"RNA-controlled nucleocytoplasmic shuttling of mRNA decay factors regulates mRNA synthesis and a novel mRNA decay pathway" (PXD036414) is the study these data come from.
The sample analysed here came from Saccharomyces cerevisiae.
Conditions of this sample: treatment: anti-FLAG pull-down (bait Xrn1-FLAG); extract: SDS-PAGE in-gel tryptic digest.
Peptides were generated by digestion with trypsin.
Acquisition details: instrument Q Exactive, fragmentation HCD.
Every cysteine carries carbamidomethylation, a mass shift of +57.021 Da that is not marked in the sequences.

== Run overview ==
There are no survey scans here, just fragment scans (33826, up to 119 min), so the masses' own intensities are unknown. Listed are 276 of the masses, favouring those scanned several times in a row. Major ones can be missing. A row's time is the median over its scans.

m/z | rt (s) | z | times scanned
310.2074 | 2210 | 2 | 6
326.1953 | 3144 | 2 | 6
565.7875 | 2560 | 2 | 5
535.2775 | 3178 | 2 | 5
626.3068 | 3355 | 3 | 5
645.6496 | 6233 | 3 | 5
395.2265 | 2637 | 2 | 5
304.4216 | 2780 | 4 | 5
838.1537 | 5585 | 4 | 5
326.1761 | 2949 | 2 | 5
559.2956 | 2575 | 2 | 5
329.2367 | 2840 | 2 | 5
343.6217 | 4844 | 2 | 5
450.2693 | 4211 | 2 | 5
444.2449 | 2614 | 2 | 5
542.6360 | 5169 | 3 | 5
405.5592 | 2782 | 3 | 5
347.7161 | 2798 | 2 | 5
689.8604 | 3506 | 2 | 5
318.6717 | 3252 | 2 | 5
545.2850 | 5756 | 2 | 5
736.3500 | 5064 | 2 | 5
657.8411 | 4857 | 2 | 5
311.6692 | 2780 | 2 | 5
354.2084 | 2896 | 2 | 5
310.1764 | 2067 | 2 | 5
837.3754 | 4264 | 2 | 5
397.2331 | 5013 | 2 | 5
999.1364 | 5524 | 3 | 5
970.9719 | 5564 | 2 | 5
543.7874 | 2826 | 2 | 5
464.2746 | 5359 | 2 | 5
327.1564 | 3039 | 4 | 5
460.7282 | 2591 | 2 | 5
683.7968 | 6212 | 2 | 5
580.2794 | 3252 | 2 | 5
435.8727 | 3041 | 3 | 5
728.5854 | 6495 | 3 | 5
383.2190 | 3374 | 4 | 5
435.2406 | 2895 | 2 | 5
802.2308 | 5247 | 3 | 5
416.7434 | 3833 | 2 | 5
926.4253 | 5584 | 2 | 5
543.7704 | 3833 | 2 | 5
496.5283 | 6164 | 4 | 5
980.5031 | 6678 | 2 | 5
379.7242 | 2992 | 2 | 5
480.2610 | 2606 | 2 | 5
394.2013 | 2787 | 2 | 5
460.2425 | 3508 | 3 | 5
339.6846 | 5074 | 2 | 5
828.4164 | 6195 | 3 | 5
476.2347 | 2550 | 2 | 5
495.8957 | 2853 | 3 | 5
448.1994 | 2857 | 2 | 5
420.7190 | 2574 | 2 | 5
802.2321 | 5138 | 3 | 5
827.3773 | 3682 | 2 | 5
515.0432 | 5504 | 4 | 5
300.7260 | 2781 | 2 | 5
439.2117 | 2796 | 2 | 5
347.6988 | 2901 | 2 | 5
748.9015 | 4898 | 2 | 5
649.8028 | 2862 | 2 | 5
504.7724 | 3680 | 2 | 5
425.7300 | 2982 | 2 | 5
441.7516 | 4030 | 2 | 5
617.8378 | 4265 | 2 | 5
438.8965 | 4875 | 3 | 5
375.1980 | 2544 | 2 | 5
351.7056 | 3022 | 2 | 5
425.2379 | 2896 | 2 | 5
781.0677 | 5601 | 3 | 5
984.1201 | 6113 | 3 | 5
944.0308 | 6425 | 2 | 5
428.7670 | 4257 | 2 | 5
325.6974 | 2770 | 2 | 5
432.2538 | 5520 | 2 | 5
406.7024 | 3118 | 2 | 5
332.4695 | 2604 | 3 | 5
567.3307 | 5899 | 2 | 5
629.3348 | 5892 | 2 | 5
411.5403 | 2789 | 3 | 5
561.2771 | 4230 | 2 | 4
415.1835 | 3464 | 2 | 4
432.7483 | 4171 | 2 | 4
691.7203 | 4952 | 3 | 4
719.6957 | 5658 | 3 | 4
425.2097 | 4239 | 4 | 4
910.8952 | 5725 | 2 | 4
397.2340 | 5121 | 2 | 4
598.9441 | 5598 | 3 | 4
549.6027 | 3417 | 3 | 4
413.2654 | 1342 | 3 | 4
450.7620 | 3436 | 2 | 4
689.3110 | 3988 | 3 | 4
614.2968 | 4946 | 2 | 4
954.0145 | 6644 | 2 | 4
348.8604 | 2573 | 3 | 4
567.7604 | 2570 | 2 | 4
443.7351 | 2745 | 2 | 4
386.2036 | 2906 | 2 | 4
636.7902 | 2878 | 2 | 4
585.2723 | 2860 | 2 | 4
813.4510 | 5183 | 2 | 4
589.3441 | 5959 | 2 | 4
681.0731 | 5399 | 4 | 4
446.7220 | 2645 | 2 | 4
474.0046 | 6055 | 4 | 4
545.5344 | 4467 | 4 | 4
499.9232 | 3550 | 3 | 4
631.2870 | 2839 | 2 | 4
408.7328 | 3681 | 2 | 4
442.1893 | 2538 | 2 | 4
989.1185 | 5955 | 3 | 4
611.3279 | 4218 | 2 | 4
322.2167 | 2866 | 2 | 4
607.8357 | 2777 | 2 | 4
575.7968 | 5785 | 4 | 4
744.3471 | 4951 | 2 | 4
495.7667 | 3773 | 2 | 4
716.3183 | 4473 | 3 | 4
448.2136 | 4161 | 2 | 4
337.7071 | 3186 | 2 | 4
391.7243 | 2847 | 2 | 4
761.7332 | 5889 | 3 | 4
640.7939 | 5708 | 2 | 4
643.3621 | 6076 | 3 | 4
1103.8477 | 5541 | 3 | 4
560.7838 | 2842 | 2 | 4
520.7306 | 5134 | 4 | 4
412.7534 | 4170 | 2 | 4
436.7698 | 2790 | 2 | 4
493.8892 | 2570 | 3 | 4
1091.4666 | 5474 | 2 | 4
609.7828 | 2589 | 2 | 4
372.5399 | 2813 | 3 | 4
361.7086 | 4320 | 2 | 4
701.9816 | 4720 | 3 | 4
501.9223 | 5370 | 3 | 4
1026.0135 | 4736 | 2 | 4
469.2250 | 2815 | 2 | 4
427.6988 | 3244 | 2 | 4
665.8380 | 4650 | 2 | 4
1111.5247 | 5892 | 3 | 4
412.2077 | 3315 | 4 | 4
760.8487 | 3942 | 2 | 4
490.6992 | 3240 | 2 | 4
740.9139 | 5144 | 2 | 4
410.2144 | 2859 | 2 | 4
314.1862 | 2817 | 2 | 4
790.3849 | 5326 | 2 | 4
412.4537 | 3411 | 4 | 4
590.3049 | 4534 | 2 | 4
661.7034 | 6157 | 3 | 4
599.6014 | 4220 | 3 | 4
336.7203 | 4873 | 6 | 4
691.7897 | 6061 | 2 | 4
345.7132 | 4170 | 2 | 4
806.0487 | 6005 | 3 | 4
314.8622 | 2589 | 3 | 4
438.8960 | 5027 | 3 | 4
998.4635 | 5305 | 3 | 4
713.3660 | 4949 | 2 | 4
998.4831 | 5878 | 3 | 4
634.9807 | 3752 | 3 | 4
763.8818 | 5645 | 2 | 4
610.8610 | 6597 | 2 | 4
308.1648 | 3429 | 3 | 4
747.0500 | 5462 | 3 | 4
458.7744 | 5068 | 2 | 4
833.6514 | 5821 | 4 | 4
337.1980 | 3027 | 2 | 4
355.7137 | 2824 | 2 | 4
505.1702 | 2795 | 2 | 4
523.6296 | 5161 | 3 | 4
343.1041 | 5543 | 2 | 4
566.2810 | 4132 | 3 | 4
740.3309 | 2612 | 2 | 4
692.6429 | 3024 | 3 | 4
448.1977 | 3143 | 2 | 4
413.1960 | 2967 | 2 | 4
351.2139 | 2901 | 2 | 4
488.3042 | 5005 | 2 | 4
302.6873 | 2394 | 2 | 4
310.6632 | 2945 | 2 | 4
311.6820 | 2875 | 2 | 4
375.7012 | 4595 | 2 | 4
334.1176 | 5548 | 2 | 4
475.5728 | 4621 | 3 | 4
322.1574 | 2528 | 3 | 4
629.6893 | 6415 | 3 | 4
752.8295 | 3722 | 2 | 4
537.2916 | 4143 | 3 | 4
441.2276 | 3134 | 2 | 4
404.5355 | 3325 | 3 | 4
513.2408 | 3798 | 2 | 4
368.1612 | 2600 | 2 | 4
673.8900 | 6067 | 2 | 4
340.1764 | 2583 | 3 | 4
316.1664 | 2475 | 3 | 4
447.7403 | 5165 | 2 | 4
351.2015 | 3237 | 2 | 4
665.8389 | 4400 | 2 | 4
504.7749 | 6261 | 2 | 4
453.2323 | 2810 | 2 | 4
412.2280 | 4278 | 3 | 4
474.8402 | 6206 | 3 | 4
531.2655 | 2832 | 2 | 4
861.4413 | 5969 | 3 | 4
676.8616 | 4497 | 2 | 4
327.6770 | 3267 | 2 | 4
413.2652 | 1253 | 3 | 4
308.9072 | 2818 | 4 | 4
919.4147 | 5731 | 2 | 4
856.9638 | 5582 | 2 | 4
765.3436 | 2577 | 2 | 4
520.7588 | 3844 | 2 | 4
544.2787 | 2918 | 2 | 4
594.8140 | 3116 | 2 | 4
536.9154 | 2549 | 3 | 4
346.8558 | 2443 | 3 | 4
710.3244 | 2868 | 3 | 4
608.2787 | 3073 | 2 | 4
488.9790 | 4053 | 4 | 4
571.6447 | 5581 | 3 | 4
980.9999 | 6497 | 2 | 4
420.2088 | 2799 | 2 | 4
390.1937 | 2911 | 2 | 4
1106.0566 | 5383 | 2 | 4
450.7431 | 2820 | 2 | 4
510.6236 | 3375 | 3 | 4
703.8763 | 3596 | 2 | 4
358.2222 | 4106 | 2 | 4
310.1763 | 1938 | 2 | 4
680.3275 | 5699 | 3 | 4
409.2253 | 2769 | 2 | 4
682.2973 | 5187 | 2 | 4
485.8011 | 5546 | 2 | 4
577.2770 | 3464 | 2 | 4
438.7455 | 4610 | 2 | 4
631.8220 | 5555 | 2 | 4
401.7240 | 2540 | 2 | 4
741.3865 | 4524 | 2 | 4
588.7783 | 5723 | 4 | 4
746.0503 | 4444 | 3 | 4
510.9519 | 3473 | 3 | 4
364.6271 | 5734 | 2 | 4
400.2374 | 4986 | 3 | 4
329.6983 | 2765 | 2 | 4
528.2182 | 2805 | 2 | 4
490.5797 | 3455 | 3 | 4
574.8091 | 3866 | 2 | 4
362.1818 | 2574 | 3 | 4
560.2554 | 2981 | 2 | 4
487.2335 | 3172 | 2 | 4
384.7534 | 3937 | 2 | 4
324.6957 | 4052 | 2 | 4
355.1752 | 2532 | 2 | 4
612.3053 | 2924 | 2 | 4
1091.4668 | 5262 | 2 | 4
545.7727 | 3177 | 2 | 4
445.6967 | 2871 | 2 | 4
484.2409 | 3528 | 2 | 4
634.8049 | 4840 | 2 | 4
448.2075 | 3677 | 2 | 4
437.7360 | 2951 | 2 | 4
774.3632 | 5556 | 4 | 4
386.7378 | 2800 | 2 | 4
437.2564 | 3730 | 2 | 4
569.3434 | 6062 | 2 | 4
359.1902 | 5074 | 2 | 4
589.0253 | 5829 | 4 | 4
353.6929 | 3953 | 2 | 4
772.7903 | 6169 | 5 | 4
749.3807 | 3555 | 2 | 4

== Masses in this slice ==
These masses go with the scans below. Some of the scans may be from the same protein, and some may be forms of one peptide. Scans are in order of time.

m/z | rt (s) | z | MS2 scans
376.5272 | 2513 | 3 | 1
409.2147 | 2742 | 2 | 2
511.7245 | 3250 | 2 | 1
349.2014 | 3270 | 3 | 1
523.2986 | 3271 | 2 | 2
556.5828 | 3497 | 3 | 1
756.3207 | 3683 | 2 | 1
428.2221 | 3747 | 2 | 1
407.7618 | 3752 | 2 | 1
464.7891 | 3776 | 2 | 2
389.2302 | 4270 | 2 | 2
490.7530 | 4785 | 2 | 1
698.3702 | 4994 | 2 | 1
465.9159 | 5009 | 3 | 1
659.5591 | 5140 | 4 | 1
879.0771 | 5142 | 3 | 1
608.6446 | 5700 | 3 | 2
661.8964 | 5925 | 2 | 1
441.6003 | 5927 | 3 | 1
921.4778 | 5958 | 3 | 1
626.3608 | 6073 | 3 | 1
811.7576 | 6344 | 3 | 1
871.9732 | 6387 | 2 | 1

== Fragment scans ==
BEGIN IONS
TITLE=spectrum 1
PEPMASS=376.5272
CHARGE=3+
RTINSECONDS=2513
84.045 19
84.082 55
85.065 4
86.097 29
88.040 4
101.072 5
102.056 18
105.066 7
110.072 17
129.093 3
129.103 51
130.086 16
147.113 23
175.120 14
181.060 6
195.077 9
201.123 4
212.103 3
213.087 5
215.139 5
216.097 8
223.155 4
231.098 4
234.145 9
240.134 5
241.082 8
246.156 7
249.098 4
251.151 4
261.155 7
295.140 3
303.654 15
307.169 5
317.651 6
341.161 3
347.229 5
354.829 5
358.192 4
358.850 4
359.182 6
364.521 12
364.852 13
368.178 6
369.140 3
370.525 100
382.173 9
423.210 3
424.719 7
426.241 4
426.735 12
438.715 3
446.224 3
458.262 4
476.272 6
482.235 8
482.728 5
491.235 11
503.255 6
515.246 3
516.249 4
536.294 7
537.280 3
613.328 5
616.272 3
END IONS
Possible peptides:
- EEQKHELSK: very high
From: ATP-dependent helicase NAM7 (NAM7, P30771)
Assigned peaks:
84.05  imm E-H2O
84.08  imm K-NH3
86.10  imm L/I
101.07  imm Q
102.06  a1
110.07  imm H
129.10  y1-H2O
130.09  y1-NH3
147.11  y1
201.12  internal-LS
231.10  a2
234.15  y2
241.08  b2-H2O
307.17  y5^2+
317.65  b5-H2O^2+
347.23  y3
369.14  b3-H2O
370.53  parent-H2O^3+
382.17  b6-H2O^2+
426.24  y7-H2O^2+
426.74  y7-NH3^2+
438.72  b7-H2O^2+
458.26  y4-H2O
476.27  y4
482.24  b8-H2O^2+
491.24  b8^2+
515.25  b4
613.33  y5

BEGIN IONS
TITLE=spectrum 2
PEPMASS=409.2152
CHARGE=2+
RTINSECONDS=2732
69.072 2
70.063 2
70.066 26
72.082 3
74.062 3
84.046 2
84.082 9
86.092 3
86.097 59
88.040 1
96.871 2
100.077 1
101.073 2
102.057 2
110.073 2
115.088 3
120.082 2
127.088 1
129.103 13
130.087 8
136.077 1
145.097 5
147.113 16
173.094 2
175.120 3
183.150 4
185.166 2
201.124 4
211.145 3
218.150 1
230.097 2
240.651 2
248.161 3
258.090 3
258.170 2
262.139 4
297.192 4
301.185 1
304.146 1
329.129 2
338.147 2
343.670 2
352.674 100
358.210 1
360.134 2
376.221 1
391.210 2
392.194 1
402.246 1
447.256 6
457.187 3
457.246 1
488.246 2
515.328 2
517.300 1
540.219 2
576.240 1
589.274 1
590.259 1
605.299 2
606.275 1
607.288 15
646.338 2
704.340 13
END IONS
Possible peptides:
- IPCAQTK: very high
From: ATP-dependent helicase NAM7 (NAM7, P30771)
Assigned peaks:
70.07  imm P
84.08  imm K-NH3
86.10  imm L/I
101.07  imm Q
129.10  y1-H2O
130.09  y1-NH3
147.11  y1
183.15  a2
211.15  b2
230.10  internal-PC-CO
248.16  y2
258.09  internal-PC
304.15  y5^2+
329.13  internal-PCA
343.67  y6-H2O^2+
352.67  y6^2+
358.21  y3-H2O
360.13  internal-CAQ
376.22  y3
447.26  y4
457.19  internal-PCAQ
589.27  y5-H2O
590.26  y5-NH3
607.29  y5
704.34  y6

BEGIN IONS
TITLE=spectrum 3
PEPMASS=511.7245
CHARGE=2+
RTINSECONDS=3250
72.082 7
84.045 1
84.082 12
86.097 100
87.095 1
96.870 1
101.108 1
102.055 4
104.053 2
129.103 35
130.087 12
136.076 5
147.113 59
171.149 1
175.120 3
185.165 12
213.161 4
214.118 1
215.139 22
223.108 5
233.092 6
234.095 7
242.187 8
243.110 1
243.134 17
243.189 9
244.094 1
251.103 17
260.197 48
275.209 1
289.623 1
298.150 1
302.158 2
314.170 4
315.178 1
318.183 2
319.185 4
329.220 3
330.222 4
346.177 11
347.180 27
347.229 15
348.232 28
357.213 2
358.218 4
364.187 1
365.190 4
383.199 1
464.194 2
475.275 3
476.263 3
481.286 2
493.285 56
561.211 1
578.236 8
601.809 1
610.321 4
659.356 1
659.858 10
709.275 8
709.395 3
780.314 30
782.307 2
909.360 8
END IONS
Possible peptides:
- IEAMNCER: very high
From: ATP-dependent helicase NAM7 (NAM7, P30771)
Assigned peaks:
84.05  imm E-H2O
86.10  imm L/I
102.06  imm E
104.05  imm M
175.12  y1
215.14  a2
243.13  b2
289.62  y4^2+
314.17  b3
464.19  y3
561.21  y4-NH3
578.24  y4
709.28  y5
780.31  y6
909.36  y7

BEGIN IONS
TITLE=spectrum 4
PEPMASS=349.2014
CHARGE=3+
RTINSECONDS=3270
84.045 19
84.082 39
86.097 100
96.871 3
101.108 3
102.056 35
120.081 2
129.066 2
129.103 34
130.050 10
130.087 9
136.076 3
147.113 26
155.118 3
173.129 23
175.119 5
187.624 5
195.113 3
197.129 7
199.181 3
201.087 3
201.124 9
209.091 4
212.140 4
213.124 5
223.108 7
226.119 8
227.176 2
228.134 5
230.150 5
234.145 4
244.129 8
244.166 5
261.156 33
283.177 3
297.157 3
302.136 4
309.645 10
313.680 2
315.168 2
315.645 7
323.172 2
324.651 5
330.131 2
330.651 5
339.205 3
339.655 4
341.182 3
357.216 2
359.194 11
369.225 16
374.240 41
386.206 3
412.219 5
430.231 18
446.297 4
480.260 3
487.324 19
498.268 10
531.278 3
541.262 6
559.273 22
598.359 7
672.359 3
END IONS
Possible peptides:
- KTEAEILNK: very high
From: ATP-dependent helicase NAM7 (NAM7, P30771)
Assigned peaks:
84.05  imm E-H2O
84.08  imm K-NH3
86.10  imm L/I
101.11  a1
102.06  imm E
129.10  y1-H2O
130.09  y1-NH3
147.11  y1
187.62  y3^2+
199.18  internal-IL-CO
201.09  internal-EA
212.14  b2-H2O
213.12  b2-NH3
227.18  internal-IL
228.13  internal-LN
230.15  b2
244.13  y2-NH3
244.17  y4^2+
261.16  y2
302.14  internal-TEA
330.13  internal-EAE
341.18  b3-H2O
357.22  y3-NH3
359.19  b3
374.24  y3
412.22  b4-H2O
430.23  b4
487.32  y4
531.28  a5
541.26  b5-H2O
559.27  b5
598.36  y5-H2O
672.36  b6

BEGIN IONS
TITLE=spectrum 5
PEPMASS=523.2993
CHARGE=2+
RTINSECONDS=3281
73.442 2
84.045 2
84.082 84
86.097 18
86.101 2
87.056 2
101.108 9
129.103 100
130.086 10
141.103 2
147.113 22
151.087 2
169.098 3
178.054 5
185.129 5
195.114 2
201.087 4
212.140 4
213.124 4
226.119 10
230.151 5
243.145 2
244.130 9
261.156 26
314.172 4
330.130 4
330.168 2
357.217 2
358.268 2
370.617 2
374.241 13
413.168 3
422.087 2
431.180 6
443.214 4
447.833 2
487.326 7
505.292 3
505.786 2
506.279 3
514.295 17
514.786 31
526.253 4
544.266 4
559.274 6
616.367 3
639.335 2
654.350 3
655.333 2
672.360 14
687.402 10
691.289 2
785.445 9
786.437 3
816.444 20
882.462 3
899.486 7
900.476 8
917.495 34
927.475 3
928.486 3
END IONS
Same neutral mass as scan 4, in a different charge state and at about the same time. Recurring here: that scan's b2, b5, b6, y1, y2, y3 and y4.
Possible peptides:
- KTEAEILNK: very high
From: ATP-dependent helicase NAM7 (NAM7, P30771)
Assigned peaks:
84.05  imm E-H2O
84.08  imm K-NH3
86.10  imm L/I
87.06  imm N
101.11  a1
129.10  y1-H2O
130.09  y1-NH3
147.11  y1
201.09  internal-EA
212.14  b2-H2O
213.12  b2-NH3
230.15  b2
243.15  y2-H2O
244.13  y2-NH3
261.16  y2
314.17  internal-AEI
330.13  internal-EAE
357.22  y3-NH3
374.24  y3
431.18  internal-TEAE
443.21  internal-EAEI
487.33  y4
514.30  parent-H2O^2+
514.79  parent-NH3^2+
559.27  b5
616.37  y5
654.35  b6-H2O
655.33  b6-NH3
672.36  b6
687.40  y6
785.45  b7
816.44  y7
882.46  b8-NH3
899.49  b8
900.48  y8-NH3
917.50  y8

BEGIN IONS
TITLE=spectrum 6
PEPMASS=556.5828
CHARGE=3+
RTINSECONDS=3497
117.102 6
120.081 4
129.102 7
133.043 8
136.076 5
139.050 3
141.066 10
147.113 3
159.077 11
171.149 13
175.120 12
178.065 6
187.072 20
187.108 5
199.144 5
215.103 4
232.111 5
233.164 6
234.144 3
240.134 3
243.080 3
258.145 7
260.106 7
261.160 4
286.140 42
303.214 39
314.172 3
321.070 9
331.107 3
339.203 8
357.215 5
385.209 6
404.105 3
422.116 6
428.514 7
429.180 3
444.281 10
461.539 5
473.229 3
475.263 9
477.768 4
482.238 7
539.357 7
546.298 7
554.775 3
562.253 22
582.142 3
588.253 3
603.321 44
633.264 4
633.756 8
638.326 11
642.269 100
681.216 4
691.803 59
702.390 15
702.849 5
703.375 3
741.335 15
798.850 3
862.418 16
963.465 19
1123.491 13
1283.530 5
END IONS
Possible peptides:
- ADVVCCTCVGAGDKR: very high
From: ATP-dependent helicase NAM7 (NAM7, P30771)
Assigned peaks:
133.04  imm C(cam)
159.08  a2
171.15  internal-VV-CO
175.12  y1
187.07  b2
187.11  internal-DV-CO
199.14  internal-VV
215.10  internal-DV
232.11  internal-VC-CO
258.15  a3
260.11  internal-VC
286.14  b3
303.21  y2
314.17  internal-DVV
321.07  internal-CC
357.22  a4
385.21  b4
404.11  internal-CCT-H2O
422.12  internal-CCT
461.54  y12^3+
473.23  y9-H2O^2+
475.26  y4
482.24  y9^2+
546.30  y5
562.25  y10^2+
603.32  y6
633.26  y11-H2O^2+
633.76  y11-NH3^2+
642.27  y11^2+
691.80  y12^2+
702.39  y7
741.34  y13^2+
798.85  y14^2+
862.42  y8
963.47  y9
1123.49  y10
1283.53  y11

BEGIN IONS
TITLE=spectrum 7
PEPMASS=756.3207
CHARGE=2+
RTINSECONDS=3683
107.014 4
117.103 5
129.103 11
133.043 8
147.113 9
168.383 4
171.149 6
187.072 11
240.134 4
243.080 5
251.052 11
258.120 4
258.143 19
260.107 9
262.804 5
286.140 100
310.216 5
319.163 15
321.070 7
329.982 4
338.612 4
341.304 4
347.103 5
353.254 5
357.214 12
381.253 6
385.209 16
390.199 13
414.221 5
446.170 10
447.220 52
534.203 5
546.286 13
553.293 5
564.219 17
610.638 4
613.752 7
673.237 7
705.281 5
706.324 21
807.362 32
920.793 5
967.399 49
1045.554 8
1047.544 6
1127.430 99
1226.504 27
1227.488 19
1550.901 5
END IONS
Compared with scan 6, this peptide measures about 156.10 Da lighter. Recurring here: scan 6's b2, b3 and b4. Shifted by that mass: that scan's y2 to 147.11 (y1 here), y4 to 319.16 (y3 here), y5 to 390.20 (y4 here), y6 to 447.22 (y5 here), y7 to 546.29 (y6 here).
Possible peptides:
- ADVVCCTCVGAGDK: very high
From: ATP-dependent helicase NAM7 (NAM7, P30771)
Assigned peaks:
129.10  y1-H2O
133.04  imm C(cam)
147.11  y1
187.07  b2
258.14  a3
260.11  internal-VC
286.14  b3
319.16  y3
321.07  internal-CC
357.21  a4
385.21  b4
390.20  y4
447.22  y5
546.29  y6
564.22  y10^2+
613.75  y11^2+
706.32  y7
807.36  y8
967.40  y9
1127.43  y10
1226.50  y11

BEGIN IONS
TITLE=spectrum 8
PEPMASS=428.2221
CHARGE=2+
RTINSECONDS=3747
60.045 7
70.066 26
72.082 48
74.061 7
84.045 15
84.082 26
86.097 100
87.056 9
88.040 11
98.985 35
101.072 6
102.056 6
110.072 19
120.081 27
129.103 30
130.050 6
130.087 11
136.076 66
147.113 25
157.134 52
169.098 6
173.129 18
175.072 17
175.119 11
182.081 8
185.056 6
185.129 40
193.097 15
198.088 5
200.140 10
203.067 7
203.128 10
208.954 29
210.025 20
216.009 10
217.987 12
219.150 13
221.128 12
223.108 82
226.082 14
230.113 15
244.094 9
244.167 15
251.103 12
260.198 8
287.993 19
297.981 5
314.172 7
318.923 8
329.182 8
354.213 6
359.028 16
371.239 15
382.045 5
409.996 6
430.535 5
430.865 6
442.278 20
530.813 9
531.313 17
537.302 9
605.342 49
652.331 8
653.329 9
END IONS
Possible peptides:
- SYYAPVR: high
From: Pre-mRNA-splicing factor RSE1 (RSE1, Q04693)
Assigned peaks:
60.05  a1
70.07  imm P
72.08  imm V
136.08  imm Y
175.12  y1
223.11  a2
251.10  b2
354.21  y3-NH3
371.24  y3
442.28  y4
605.34  y5

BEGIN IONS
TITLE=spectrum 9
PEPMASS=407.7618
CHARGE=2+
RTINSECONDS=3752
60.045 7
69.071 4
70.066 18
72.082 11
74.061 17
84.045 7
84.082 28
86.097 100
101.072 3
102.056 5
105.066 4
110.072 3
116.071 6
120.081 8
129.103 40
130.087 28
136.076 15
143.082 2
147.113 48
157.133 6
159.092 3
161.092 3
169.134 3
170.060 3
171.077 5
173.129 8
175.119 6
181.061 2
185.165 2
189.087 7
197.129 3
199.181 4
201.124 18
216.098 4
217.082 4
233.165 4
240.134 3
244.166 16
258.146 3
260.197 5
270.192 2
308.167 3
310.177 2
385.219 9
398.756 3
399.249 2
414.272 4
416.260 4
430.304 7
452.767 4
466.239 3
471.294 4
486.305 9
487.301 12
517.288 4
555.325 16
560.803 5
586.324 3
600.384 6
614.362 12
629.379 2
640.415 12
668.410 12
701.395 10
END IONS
Possible peptides:
- LRDLGLK: high
From: ATP-dependent helicase NAM7 (NAM7, P30771)
Assigned peaks:
84.08  imm K-NH3
86.10  imm L/I
129.10  y1-H2O
130.09  y1-NH3
147.11  y1
260.20  y2
270.19  b2
385.22  b3
398.76  parent-H2O^2+
399.25  parent-NH3^2+
430.30  y4
555.33  b5
640.42  a6
668.41  b6

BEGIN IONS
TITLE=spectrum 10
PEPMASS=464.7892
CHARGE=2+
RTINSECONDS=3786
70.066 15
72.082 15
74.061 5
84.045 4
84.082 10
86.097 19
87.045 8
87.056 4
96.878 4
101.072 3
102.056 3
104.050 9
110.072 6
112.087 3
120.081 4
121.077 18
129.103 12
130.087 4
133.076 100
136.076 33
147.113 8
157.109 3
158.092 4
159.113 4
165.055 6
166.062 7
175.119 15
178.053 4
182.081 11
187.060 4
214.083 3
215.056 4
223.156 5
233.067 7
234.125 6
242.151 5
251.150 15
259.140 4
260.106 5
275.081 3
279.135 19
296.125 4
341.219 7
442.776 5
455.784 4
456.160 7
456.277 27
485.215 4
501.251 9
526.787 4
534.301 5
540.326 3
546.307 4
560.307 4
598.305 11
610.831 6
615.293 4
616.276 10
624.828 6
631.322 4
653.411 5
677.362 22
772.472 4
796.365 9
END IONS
Possible peptides:
- RLNVGLTR: very high
From: ATP-dependent helicase NAM7 (NAM7, P30771)
Assigned peaks:
72.08  imm V
74.06  imm T
86.10  imm L/I
87.06  imm N
112.09  imm R-NH3
157.11  y1-H2O
158.09  y1-NH3
175.12  y1
259.14  y2-NH3
455.78  parent-H2O^2+
456.28  parent-NH3^2+
540.33  b5
653.41  b6
772.47  y7

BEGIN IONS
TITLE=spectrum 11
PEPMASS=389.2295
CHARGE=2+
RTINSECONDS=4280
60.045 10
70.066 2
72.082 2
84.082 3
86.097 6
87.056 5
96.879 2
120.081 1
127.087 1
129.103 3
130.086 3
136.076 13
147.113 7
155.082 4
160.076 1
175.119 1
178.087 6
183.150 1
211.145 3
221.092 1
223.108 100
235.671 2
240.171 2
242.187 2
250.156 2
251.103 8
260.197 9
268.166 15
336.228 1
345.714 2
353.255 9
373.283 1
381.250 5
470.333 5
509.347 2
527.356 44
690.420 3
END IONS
Possible peptides:
- SYGPLIK: very high
From: ATP-dependent helicase NAM7 (NAM7, P30771)
Assigned peaks:
60.05  a1
70.07  imm P
84.08  imm K-NH3
86.10  imm L/I
127.09  internal-GP-CO
129.10  y1-H2O
130.09  y1-NH3
136.08  imm Y
147.11  y1
155.08  internal-GP
183.15  internal-PL-CO
211.15  internal-PL
221.09  internal-YG
223.11  a2
235.67  y4^2+
242.19  y2-H2O
251.10  b2
260.20  y2
268.17  internal-GPL
345.71  y6^2+
373.28  y3
381.25  internal-GPLI
470.33  y4
527.36  y5
690.42  y6

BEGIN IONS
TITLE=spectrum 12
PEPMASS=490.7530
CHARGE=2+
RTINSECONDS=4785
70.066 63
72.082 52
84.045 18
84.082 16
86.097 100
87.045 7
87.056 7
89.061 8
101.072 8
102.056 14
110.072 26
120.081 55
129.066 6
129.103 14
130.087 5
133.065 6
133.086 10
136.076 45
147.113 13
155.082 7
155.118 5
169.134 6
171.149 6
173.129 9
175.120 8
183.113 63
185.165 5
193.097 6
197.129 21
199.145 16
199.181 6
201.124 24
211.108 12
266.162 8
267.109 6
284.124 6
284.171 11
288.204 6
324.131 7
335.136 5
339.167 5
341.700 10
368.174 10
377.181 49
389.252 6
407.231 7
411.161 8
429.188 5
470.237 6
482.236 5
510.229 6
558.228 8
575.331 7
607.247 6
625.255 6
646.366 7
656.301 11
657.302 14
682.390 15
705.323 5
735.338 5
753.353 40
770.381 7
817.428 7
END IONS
Possible peptides:
- YGNAWTLR: very high
From: Pre-mRNA-splicing factor RSE1 (RSE1, Q04693)
Assigned peaks:
86.10  imm L/I
87.06  imm N
136.08  imm Y
175.12  y1
193.10  a2
288.20  y2
335.14  b3
389.25  y3
429.19  internal-GNAW
482.24  parent-NH3^2+
575.33  y4
646.37  y5
817.43  y7

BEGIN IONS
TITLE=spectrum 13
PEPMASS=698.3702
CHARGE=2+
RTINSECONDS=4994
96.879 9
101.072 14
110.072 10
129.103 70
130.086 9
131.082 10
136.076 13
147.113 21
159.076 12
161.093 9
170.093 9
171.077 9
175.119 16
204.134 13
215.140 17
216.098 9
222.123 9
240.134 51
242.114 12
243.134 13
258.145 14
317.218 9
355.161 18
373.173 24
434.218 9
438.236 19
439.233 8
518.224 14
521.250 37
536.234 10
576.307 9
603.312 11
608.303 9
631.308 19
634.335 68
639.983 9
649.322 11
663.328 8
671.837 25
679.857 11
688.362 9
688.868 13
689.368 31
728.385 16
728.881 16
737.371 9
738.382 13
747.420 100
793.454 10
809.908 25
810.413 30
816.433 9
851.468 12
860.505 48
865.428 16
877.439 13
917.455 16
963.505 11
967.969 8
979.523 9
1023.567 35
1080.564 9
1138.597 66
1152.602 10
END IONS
Possible peptides:
- EKDYIILSCVR: very high
From: ATP-dependent helicase NAM7 (NAM7, P30771)
Assigned peaks:
136.08  imm Y
175.12  y1
240.13  b2-H2O
258.15  b2
355.16  b3-H2O
373.17  b3
434.22  y3
518.22  b4-H2O
521.25  y4
536.23  b4
631.31  b5-H2O
634.34  y5
649.32  b5
689.37  parent-H2O^2+
747.42  y6
860.51  y7
1023.57  y8
1138.60  y9

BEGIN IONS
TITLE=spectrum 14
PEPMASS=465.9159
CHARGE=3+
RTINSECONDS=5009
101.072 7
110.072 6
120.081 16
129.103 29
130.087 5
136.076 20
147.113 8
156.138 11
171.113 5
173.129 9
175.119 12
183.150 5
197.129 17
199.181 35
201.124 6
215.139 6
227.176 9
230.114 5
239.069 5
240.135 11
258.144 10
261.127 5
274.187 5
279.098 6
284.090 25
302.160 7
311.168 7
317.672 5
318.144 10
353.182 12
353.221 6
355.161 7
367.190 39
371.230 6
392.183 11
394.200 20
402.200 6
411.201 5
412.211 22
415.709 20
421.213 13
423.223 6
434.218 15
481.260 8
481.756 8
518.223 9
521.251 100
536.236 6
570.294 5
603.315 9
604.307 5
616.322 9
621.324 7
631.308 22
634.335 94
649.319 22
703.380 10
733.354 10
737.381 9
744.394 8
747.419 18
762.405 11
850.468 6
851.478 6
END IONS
Same neutral mass as scan 13, at another charge and at about the same time. The peaks in common include scan 13's b2, b4, b5, y1, y3, y4, y5 and y6.
Possible peptides:
- EKDYIILSCVR: very high
From: ATP-dependent helicase NAM7 (NAM7, P30771)
Assigned peaks:
136.08  imm Y
173.13  internal-LS-CO
175.12  y1
199.18  internal-II-CO
201.12  internal-LS
227.18  internal-II
240.14  b2-H2O
258.14  b2
261.13  y4^2+
274.19  y2
279.10  internal-DY
317.67  y5^2+
355.16  b3-H2O
392.18  internal-DYI
434.22  y3
518.22  b4-H2O
521.25  y4
536.24  b4
616.32  y5-H2O
621.32  a5
631.31  b5-H2O
634.34  y5
649.32  b5
744.39  b6-H2O
747.42  y6
762.41  b6

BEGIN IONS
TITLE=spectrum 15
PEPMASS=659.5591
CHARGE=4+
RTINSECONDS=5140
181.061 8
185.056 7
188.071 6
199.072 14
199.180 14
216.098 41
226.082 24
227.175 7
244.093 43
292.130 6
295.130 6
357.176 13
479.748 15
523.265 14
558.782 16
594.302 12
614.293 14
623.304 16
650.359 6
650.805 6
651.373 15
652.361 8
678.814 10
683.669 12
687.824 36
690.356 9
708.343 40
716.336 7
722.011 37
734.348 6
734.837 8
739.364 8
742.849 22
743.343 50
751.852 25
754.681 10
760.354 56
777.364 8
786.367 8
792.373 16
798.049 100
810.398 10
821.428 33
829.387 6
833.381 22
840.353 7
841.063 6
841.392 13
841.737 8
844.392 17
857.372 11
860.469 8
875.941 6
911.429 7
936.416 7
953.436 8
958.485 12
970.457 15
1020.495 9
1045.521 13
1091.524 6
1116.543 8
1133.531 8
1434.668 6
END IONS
Possible peptides:
- NEIDDRNLYQEEASHLNSNFAR: very high
From: ATP-dependent helicase NAM7 (NAM7, P30771)
Assigned peaks:
216.10  a2
226.08  b2-H2O
244.09  b2
292.13  internal-YQ
357.18  b3
479.75  y8^2+
523.27  y9^2+
558.78  y10^2+
594.30  y5
614.29  y11-H2O^2+
623.30  y11^2+
678.81  y12-H2O^2+
683.67  y17^3+
687.82  y12^2+
708.34  y6
722.01  y18^3+
742.85  y13-H2O^2+
751.85  y13^2+
760.35  y19^3+
798.05  y20^3+
821.43  y7
829.39  a7
833.38  y14^2+
840.35  b7-NH3
841.06  y21^3+
841.39  y21^3+ 13C
857.37  b7
953.44  b8-NH3
958.49  y8
970.46  b8
1045.52  y9
1133.53  b9

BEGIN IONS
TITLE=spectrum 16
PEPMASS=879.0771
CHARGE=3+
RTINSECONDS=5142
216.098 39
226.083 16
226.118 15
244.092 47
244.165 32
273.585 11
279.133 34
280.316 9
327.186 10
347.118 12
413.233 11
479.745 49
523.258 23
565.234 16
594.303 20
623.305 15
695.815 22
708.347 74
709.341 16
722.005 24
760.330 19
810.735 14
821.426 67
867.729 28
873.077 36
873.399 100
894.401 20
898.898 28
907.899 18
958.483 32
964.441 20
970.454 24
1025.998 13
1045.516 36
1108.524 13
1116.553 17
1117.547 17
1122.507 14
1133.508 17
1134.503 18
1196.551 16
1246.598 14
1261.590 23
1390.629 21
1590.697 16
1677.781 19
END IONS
Same neutral mass as scan 15, in a different charge state and at about the same time. Shared peaks include that scan's y5, y6, y7, y8, y8^2+, y9, y9^2+ and y11^2+.
Possible peptides:
- NEIDDRNLYQEEASHLNSNFAR: very high
From: ATP-dependent helicase NAM7 (NAM7, P30771)
Assigned peaks:
216.10  a2
226.08  b2-H2O
244.09  b2
479.75  y8^2+
523.26  y9^2+
594.30  y5
623.31  y11^2+
695.82  b11^2+
708.35  y6
760.33  b12^2+
821.43  y7
873.08  parent-H2O^3+
873.40  parent-NH3^3+
898.90  b15-H2O^2+
907.90  b15^2+
958.48  y8
964.44  b16^2+
970.45  b8
1045.52  y9
1116.55  y10
1117.55  y10 13C
1133.51  b9
1134.50  b9 13C
1196.55  y20^2+
1261.59  b10
1390.63  b11
1590.70  b13

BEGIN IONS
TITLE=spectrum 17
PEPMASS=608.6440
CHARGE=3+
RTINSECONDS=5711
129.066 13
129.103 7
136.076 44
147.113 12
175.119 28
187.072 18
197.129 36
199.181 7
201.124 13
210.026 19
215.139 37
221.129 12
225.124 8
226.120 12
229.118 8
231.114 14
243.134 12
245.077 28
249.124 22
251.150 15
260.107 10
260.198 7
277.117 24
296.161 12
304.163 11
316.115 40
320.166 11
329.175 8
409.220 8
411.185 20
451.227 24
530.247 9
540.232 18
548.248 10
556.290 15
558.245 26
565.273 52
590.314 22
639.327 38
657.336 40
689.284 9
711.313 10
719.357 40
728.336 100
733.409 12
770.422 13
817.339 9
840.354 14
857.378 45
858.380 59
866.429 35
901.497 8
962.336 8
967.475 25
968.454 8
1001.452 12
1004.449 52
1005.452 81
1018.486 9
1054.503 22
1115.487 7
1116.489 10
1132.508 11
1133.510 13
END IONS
Possible peptides:
- HLASFTLSTFESNELK: very high
From: ATP-dependent helicase NAM7 (NAM7, P30771)
Assigned peaks:
129.10  y1-H2O
147.11  y1
251.15  b2
260.20  y2
320.17  b6-H2O^2+
329.18  b6^2+
409.22  b4
556.29  b5
590.31  y5
639.33  b6-H2O
657.34  b6
719.36  y6
770.42  b7
866.43  y7
967.48  y8
1054.50  y9
Further peaks fit a co-eluting peptide: EIADEMQFEYNFER (3+), giving y1 175.12, b2 243.13, y2 304.16, b5 558.25, y4 565.27, b6 689.28, y5 728.34, b7 817.34, y6 857.38, y7 1004.45, y8 1132.51

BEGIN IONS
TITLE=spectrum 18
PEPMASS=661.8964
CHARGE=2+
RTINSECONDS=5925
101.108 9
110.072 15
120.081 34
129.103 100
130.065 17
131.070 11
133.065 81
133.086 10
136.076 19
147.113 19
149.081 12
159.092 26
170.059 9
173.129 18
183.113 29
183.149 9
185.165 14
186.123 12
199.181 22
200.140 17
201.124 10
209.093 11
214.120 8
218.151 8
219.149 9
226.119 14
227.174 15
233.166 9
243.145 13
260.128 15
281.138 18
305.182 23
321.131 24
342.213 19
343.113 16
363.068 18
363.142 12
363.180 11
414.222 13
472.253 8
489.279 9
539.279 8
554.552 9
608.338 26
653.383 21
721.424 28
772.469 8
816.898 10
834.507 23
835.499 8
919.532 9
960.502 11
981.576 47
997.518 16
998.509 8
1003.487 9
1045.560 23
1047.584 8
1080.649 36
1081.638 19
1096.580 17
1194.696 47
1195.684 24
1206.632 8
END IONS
Possible peptides:
- KNVFLLGFVSAK: very high
From: ATP-dependent helicase NAM7 (NAM7, P30771)
Assigned peaks:
101.11  a1
120.08  imm F
129.10  y1-H2O
147.11  y1
200.14  y2-H2O
201.12  y2-NH3
218.15  y2
226.12  b2-NH3
243.15  b2
305.18  y3
342.21  b3
472.25  b4-NH3
489.28  b4
608.34  y6
653.38  parent-NH3^2+
721.42  y7
772.47  b7
834.51  y8
919.53  b8
981.58  y9
1080.65  y10
1194.70  y11

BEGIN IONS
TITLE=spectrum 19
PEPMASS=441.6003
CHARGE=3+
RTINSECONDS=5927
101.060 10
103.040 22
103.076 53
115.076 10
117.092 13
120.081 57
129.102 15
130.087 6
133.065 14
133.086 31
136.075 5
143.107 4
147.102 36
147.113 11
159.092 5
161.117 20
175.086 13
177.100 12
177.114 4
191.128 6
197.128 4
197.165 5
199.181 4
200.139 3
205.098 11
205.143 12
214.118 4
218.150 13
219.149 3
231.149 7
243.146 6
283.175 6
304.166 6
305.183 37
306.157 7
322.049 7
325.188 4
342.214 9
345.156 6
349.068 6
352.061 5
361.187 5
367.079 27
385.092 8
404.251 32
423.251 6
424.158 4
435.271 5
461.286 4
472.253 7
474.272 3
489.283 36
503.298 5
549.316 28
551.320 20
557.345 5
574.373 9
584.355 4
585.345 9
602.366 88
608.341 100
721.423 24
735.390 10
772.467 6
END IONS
The same neutral mass as scan 18, at another charge and at about the same time. Shared peaks include scan 18's b3, b4, b7, y1, y2, y3, y6 and y7.
Possible peptides:
- KNVFLLGFVSAK: very high
From: ATP-dependent helicase NAM7 (NAM7, P30771)
Assigned peaks:
120.08  imm F
129.10  y1-H2O
130.09  y1-NH3
147.11  y1
200.14  y2-H2O
205.10  internal-GF
214.12  internal-NV
218.15  y2
243.15  b2
304.17  internal-GFV
305.18  y3
325.19  b3-NH3
342.21  b3
361.19  internal-NVF
404.25  y4
461.29  a4
472.25  b4-NH3
474.27  internal-NVFL
489.28  b4
551.32  y5
574.37  a5
584.36  b5-H2O
585.35  b5-NH3
602.37  b5
608.34  y6
721.42  y7
772.47  b7

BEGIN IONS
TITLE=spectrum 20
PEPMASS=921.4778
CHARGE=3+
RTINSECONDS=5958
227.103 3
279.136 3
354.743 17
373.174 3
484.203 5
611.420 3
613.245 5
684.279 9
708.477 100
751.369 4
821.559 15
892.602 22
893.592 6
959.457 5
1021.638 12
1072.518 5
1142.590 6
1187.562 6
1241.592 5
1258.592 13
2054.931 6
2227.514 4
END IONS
Possible peptides:
- SNKDATINDIDAPEEQEAIPPLLLR: high
From: ATP-dependent helicase NAM7 (NAM7, P30771)
Assigned peaks:
227.10  internal-PE
354.74  y6^2+
484.20  internal-PEEQ
611.42  y5
613.25  internal-PEEQE
684.28  internal-PEEQEA
708.48  y6
821.56  y7
892.60  y8
959.46  b9
1021.64  y9
1072.52  b10
1187.56  b11
1258.59  b12
2054.93  b19

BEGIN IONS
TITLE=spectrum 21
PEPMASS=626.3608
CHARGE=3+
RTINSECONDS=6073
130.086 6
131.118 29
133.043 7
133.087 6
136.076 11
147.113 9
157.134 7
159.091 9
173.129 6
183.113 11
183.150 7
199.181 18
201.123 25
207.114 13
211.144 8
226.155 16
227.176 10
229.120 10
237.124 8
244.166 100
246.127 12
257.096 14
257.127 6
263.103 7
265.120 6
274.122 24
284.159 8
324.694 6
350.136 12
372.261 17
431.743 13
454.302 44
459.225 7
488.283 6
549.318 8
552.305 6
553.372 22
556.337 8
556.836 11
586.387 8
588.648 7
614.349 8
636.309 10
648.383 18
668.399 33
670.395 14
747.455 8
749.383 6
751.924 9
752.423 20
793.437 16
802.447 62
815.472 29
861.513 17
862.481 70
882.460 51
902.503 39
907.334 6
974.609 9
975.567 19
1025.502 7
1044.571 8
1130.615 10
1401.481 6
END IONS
Possible peptides:
- ILGHQVVDISFDVPLPK: high
From: ATP-dependent helicase NAM7 (NAM7, P30771)
Assigned peaks:
130.09  y1-NH3
147.11  y1
173.13  internal-IS-CO
183.11  internal-IS-H2O
183.15  internal-PL-CO
199.18  a2
201.12  internal-IS
211.14  internal-PL
226.16  y2-H2O
227.18  b2
229.12  internal-DI
244.17  y2
263.10  internal-FD
324.69  b6^2+
350.14  internal-SFD
431.74  b8^2+
454.30  y4
459.23  internal-FDVP
488.28  b9^2+
549.32  b5
553.37  y5
648.38  b6
668.40  y6
747.46  b7
815.47  y7
862.48  b8
902.50  y8
975.57  b9
1044.57  b10-H2O
1130.62  y10

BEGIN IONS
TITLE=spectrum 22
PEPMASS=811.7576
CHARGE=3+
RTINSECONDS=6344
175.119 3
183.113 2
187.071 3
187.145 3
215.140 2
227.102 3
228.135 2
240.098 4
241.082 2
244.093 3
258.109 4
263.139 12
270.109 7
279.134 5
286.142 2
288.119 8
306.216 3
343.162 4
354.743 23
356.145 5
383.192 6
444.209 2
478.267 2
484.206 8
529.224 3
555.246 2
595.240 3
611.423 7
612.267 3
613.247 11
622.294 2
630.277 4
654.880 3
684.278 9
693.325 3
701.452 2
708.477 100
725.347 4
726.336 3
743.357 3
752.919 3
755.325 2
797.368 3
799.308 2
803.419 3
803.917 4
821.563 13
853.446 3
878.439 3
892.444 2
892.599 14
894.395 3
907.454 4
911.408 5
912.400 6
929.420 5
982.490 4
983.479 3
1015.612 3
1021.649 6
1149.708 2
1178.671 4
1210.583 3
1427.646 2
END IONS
Against scan 20, this peptide measures about 329.16 Da lighter. Shared peaks include that scan's y5, y6, y6^2+, y7, y8 and y9. Shifted by that mass: that scan's b10 to 743.36 (b7 here), b12 to 929.42 (b9 here).
Possible peptides:
- DATINDIDAPEEQEAIPPLLLR: very high
From: ATP-dependent helicase NAM7 (NAM7, P30771)
Assigned peaks:
175.12  y1
187.07  b2
187.15  internal-TI-CO
215.14  internal-TI
227.10  internal-PE
228.14  internal-IN
240.10  internal-EQ-H2O
258.11  internal-EQ
270.11  b3-H2O
288.12  b3
306.22  y5^2+
343.16  internal-IND
354.74  y6^2+
356.15  internal-PEE
383.19  b4-H2O
444.21  internal-TIND
484.21  internal-PEEQ
611.42  y5
612.27  b6-H2O
613.25  b6-NH3
630.28  b6
708.48  y6
725.35  b7-H2O
726.34  b7-NH3
743.36  b7
752.92  y13^2+
821.56  y7
892.60  y8
911.41  b9-H2O
912.40  b9-NH3
929.42  b9
1021.65  y9
1149.71  y10

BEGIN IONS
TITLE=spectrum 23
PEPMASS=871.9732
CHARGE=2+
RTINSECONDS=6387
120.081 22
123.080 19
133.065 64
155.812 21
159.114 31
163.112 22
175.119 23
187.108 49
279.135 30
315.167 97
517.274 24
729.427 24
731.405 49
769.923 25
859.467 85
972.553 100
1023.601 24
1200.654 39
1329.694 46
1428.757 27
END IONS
Possible peptides:
- SVQVEDIIQTINEVR: very high
From: Pre-mRNA-splicing factor RSE1 (RSE1, Q04693)
Assigned peaks:
159.11  a2
175.12  y1
187.11  b2
315.17  b3
517.27  y4
731.41  y6
769.92  y13-H2O^2+
859.47  y7
972.55  y8
1200.65  y10
1329.69  y11
1428.76  y12

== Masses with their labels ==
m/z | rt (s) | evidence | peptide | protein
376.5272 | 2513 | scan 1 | EEQKHELSK | NAM7
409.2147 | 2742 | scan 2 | IPCAQTK | NAM7
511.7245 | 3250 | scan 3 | IEAMNCER | NAM7
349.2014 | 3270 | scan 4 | KTEAEILNK | NAM7
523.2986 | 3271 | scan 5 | KTEAEILNK | NAM7
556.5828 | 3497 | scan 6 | ADVVCCTCVGAGDKR | NAM7
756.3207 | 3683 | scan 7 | ADVVCCTCVGAGDK | NAM7
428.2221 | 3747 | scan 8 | SYYAPVR | RSE1
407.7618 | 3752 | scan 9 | LRDLGLK | NAM7
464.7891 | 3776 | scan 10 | RLNVGLTR | NAM7
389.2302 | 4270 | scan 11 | SYGPLIK | NAM7
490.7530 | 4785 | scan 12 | YGNAWTLR | RSE1
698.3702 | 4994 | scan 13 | EKDYIILSCVR | NAM7
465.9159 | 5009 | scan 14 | EKDYIILSCVR | NAM7
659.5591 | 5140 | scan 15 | NEIDDRNLYQEEASHLNSNFAR | NAM7
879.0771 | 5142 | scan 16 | NEIDDRNLYQEEASHLNSNFAR | NAM7
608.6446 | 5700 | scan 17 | HLASFTLSTFESNELK | NAM7
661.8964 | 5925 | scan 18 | KNVFLLGFVSAK | NAM7
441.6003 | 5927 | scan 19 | KNVFLLGFVSAK | NAM7
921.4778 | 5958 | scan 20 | SNKDATINDIDAPEEQEAIPPLLLR | NAM7
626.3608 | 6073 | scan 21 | ILGHQVVDISFDVPLPK | NAM7
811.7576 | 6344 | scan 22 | DATINDIDAPEEQEAIPPLLLR | NAM7
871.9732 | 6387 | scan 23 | SVQVEDIIQTINEVR | RSE1

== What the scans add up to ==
- Scans 1, 2, 3, 4, 5, 6, 7, 9, 10, 11, 13, 14, 15, 16, 17, 18, 19, 20, 21 and 22: 16 peptides of ATP-dependent helicase NAM7 (NAM7, P30771). These scans cover residues 128-139, 150-156, 207-231, 241-247, 277-292, 383-399, 472-478, 538-561, 704-711, 769-779, 794-801, 930-951 and 956-964 of its 971 residues.
- Scans 8, 12 and 23: 3 peptides of Pre-mRNA-splicing factor RSE1 (RSE1, Q04693). These scans cover residues 1135-1142, 1309-1315 and 1343-1357 of its 1361 residues.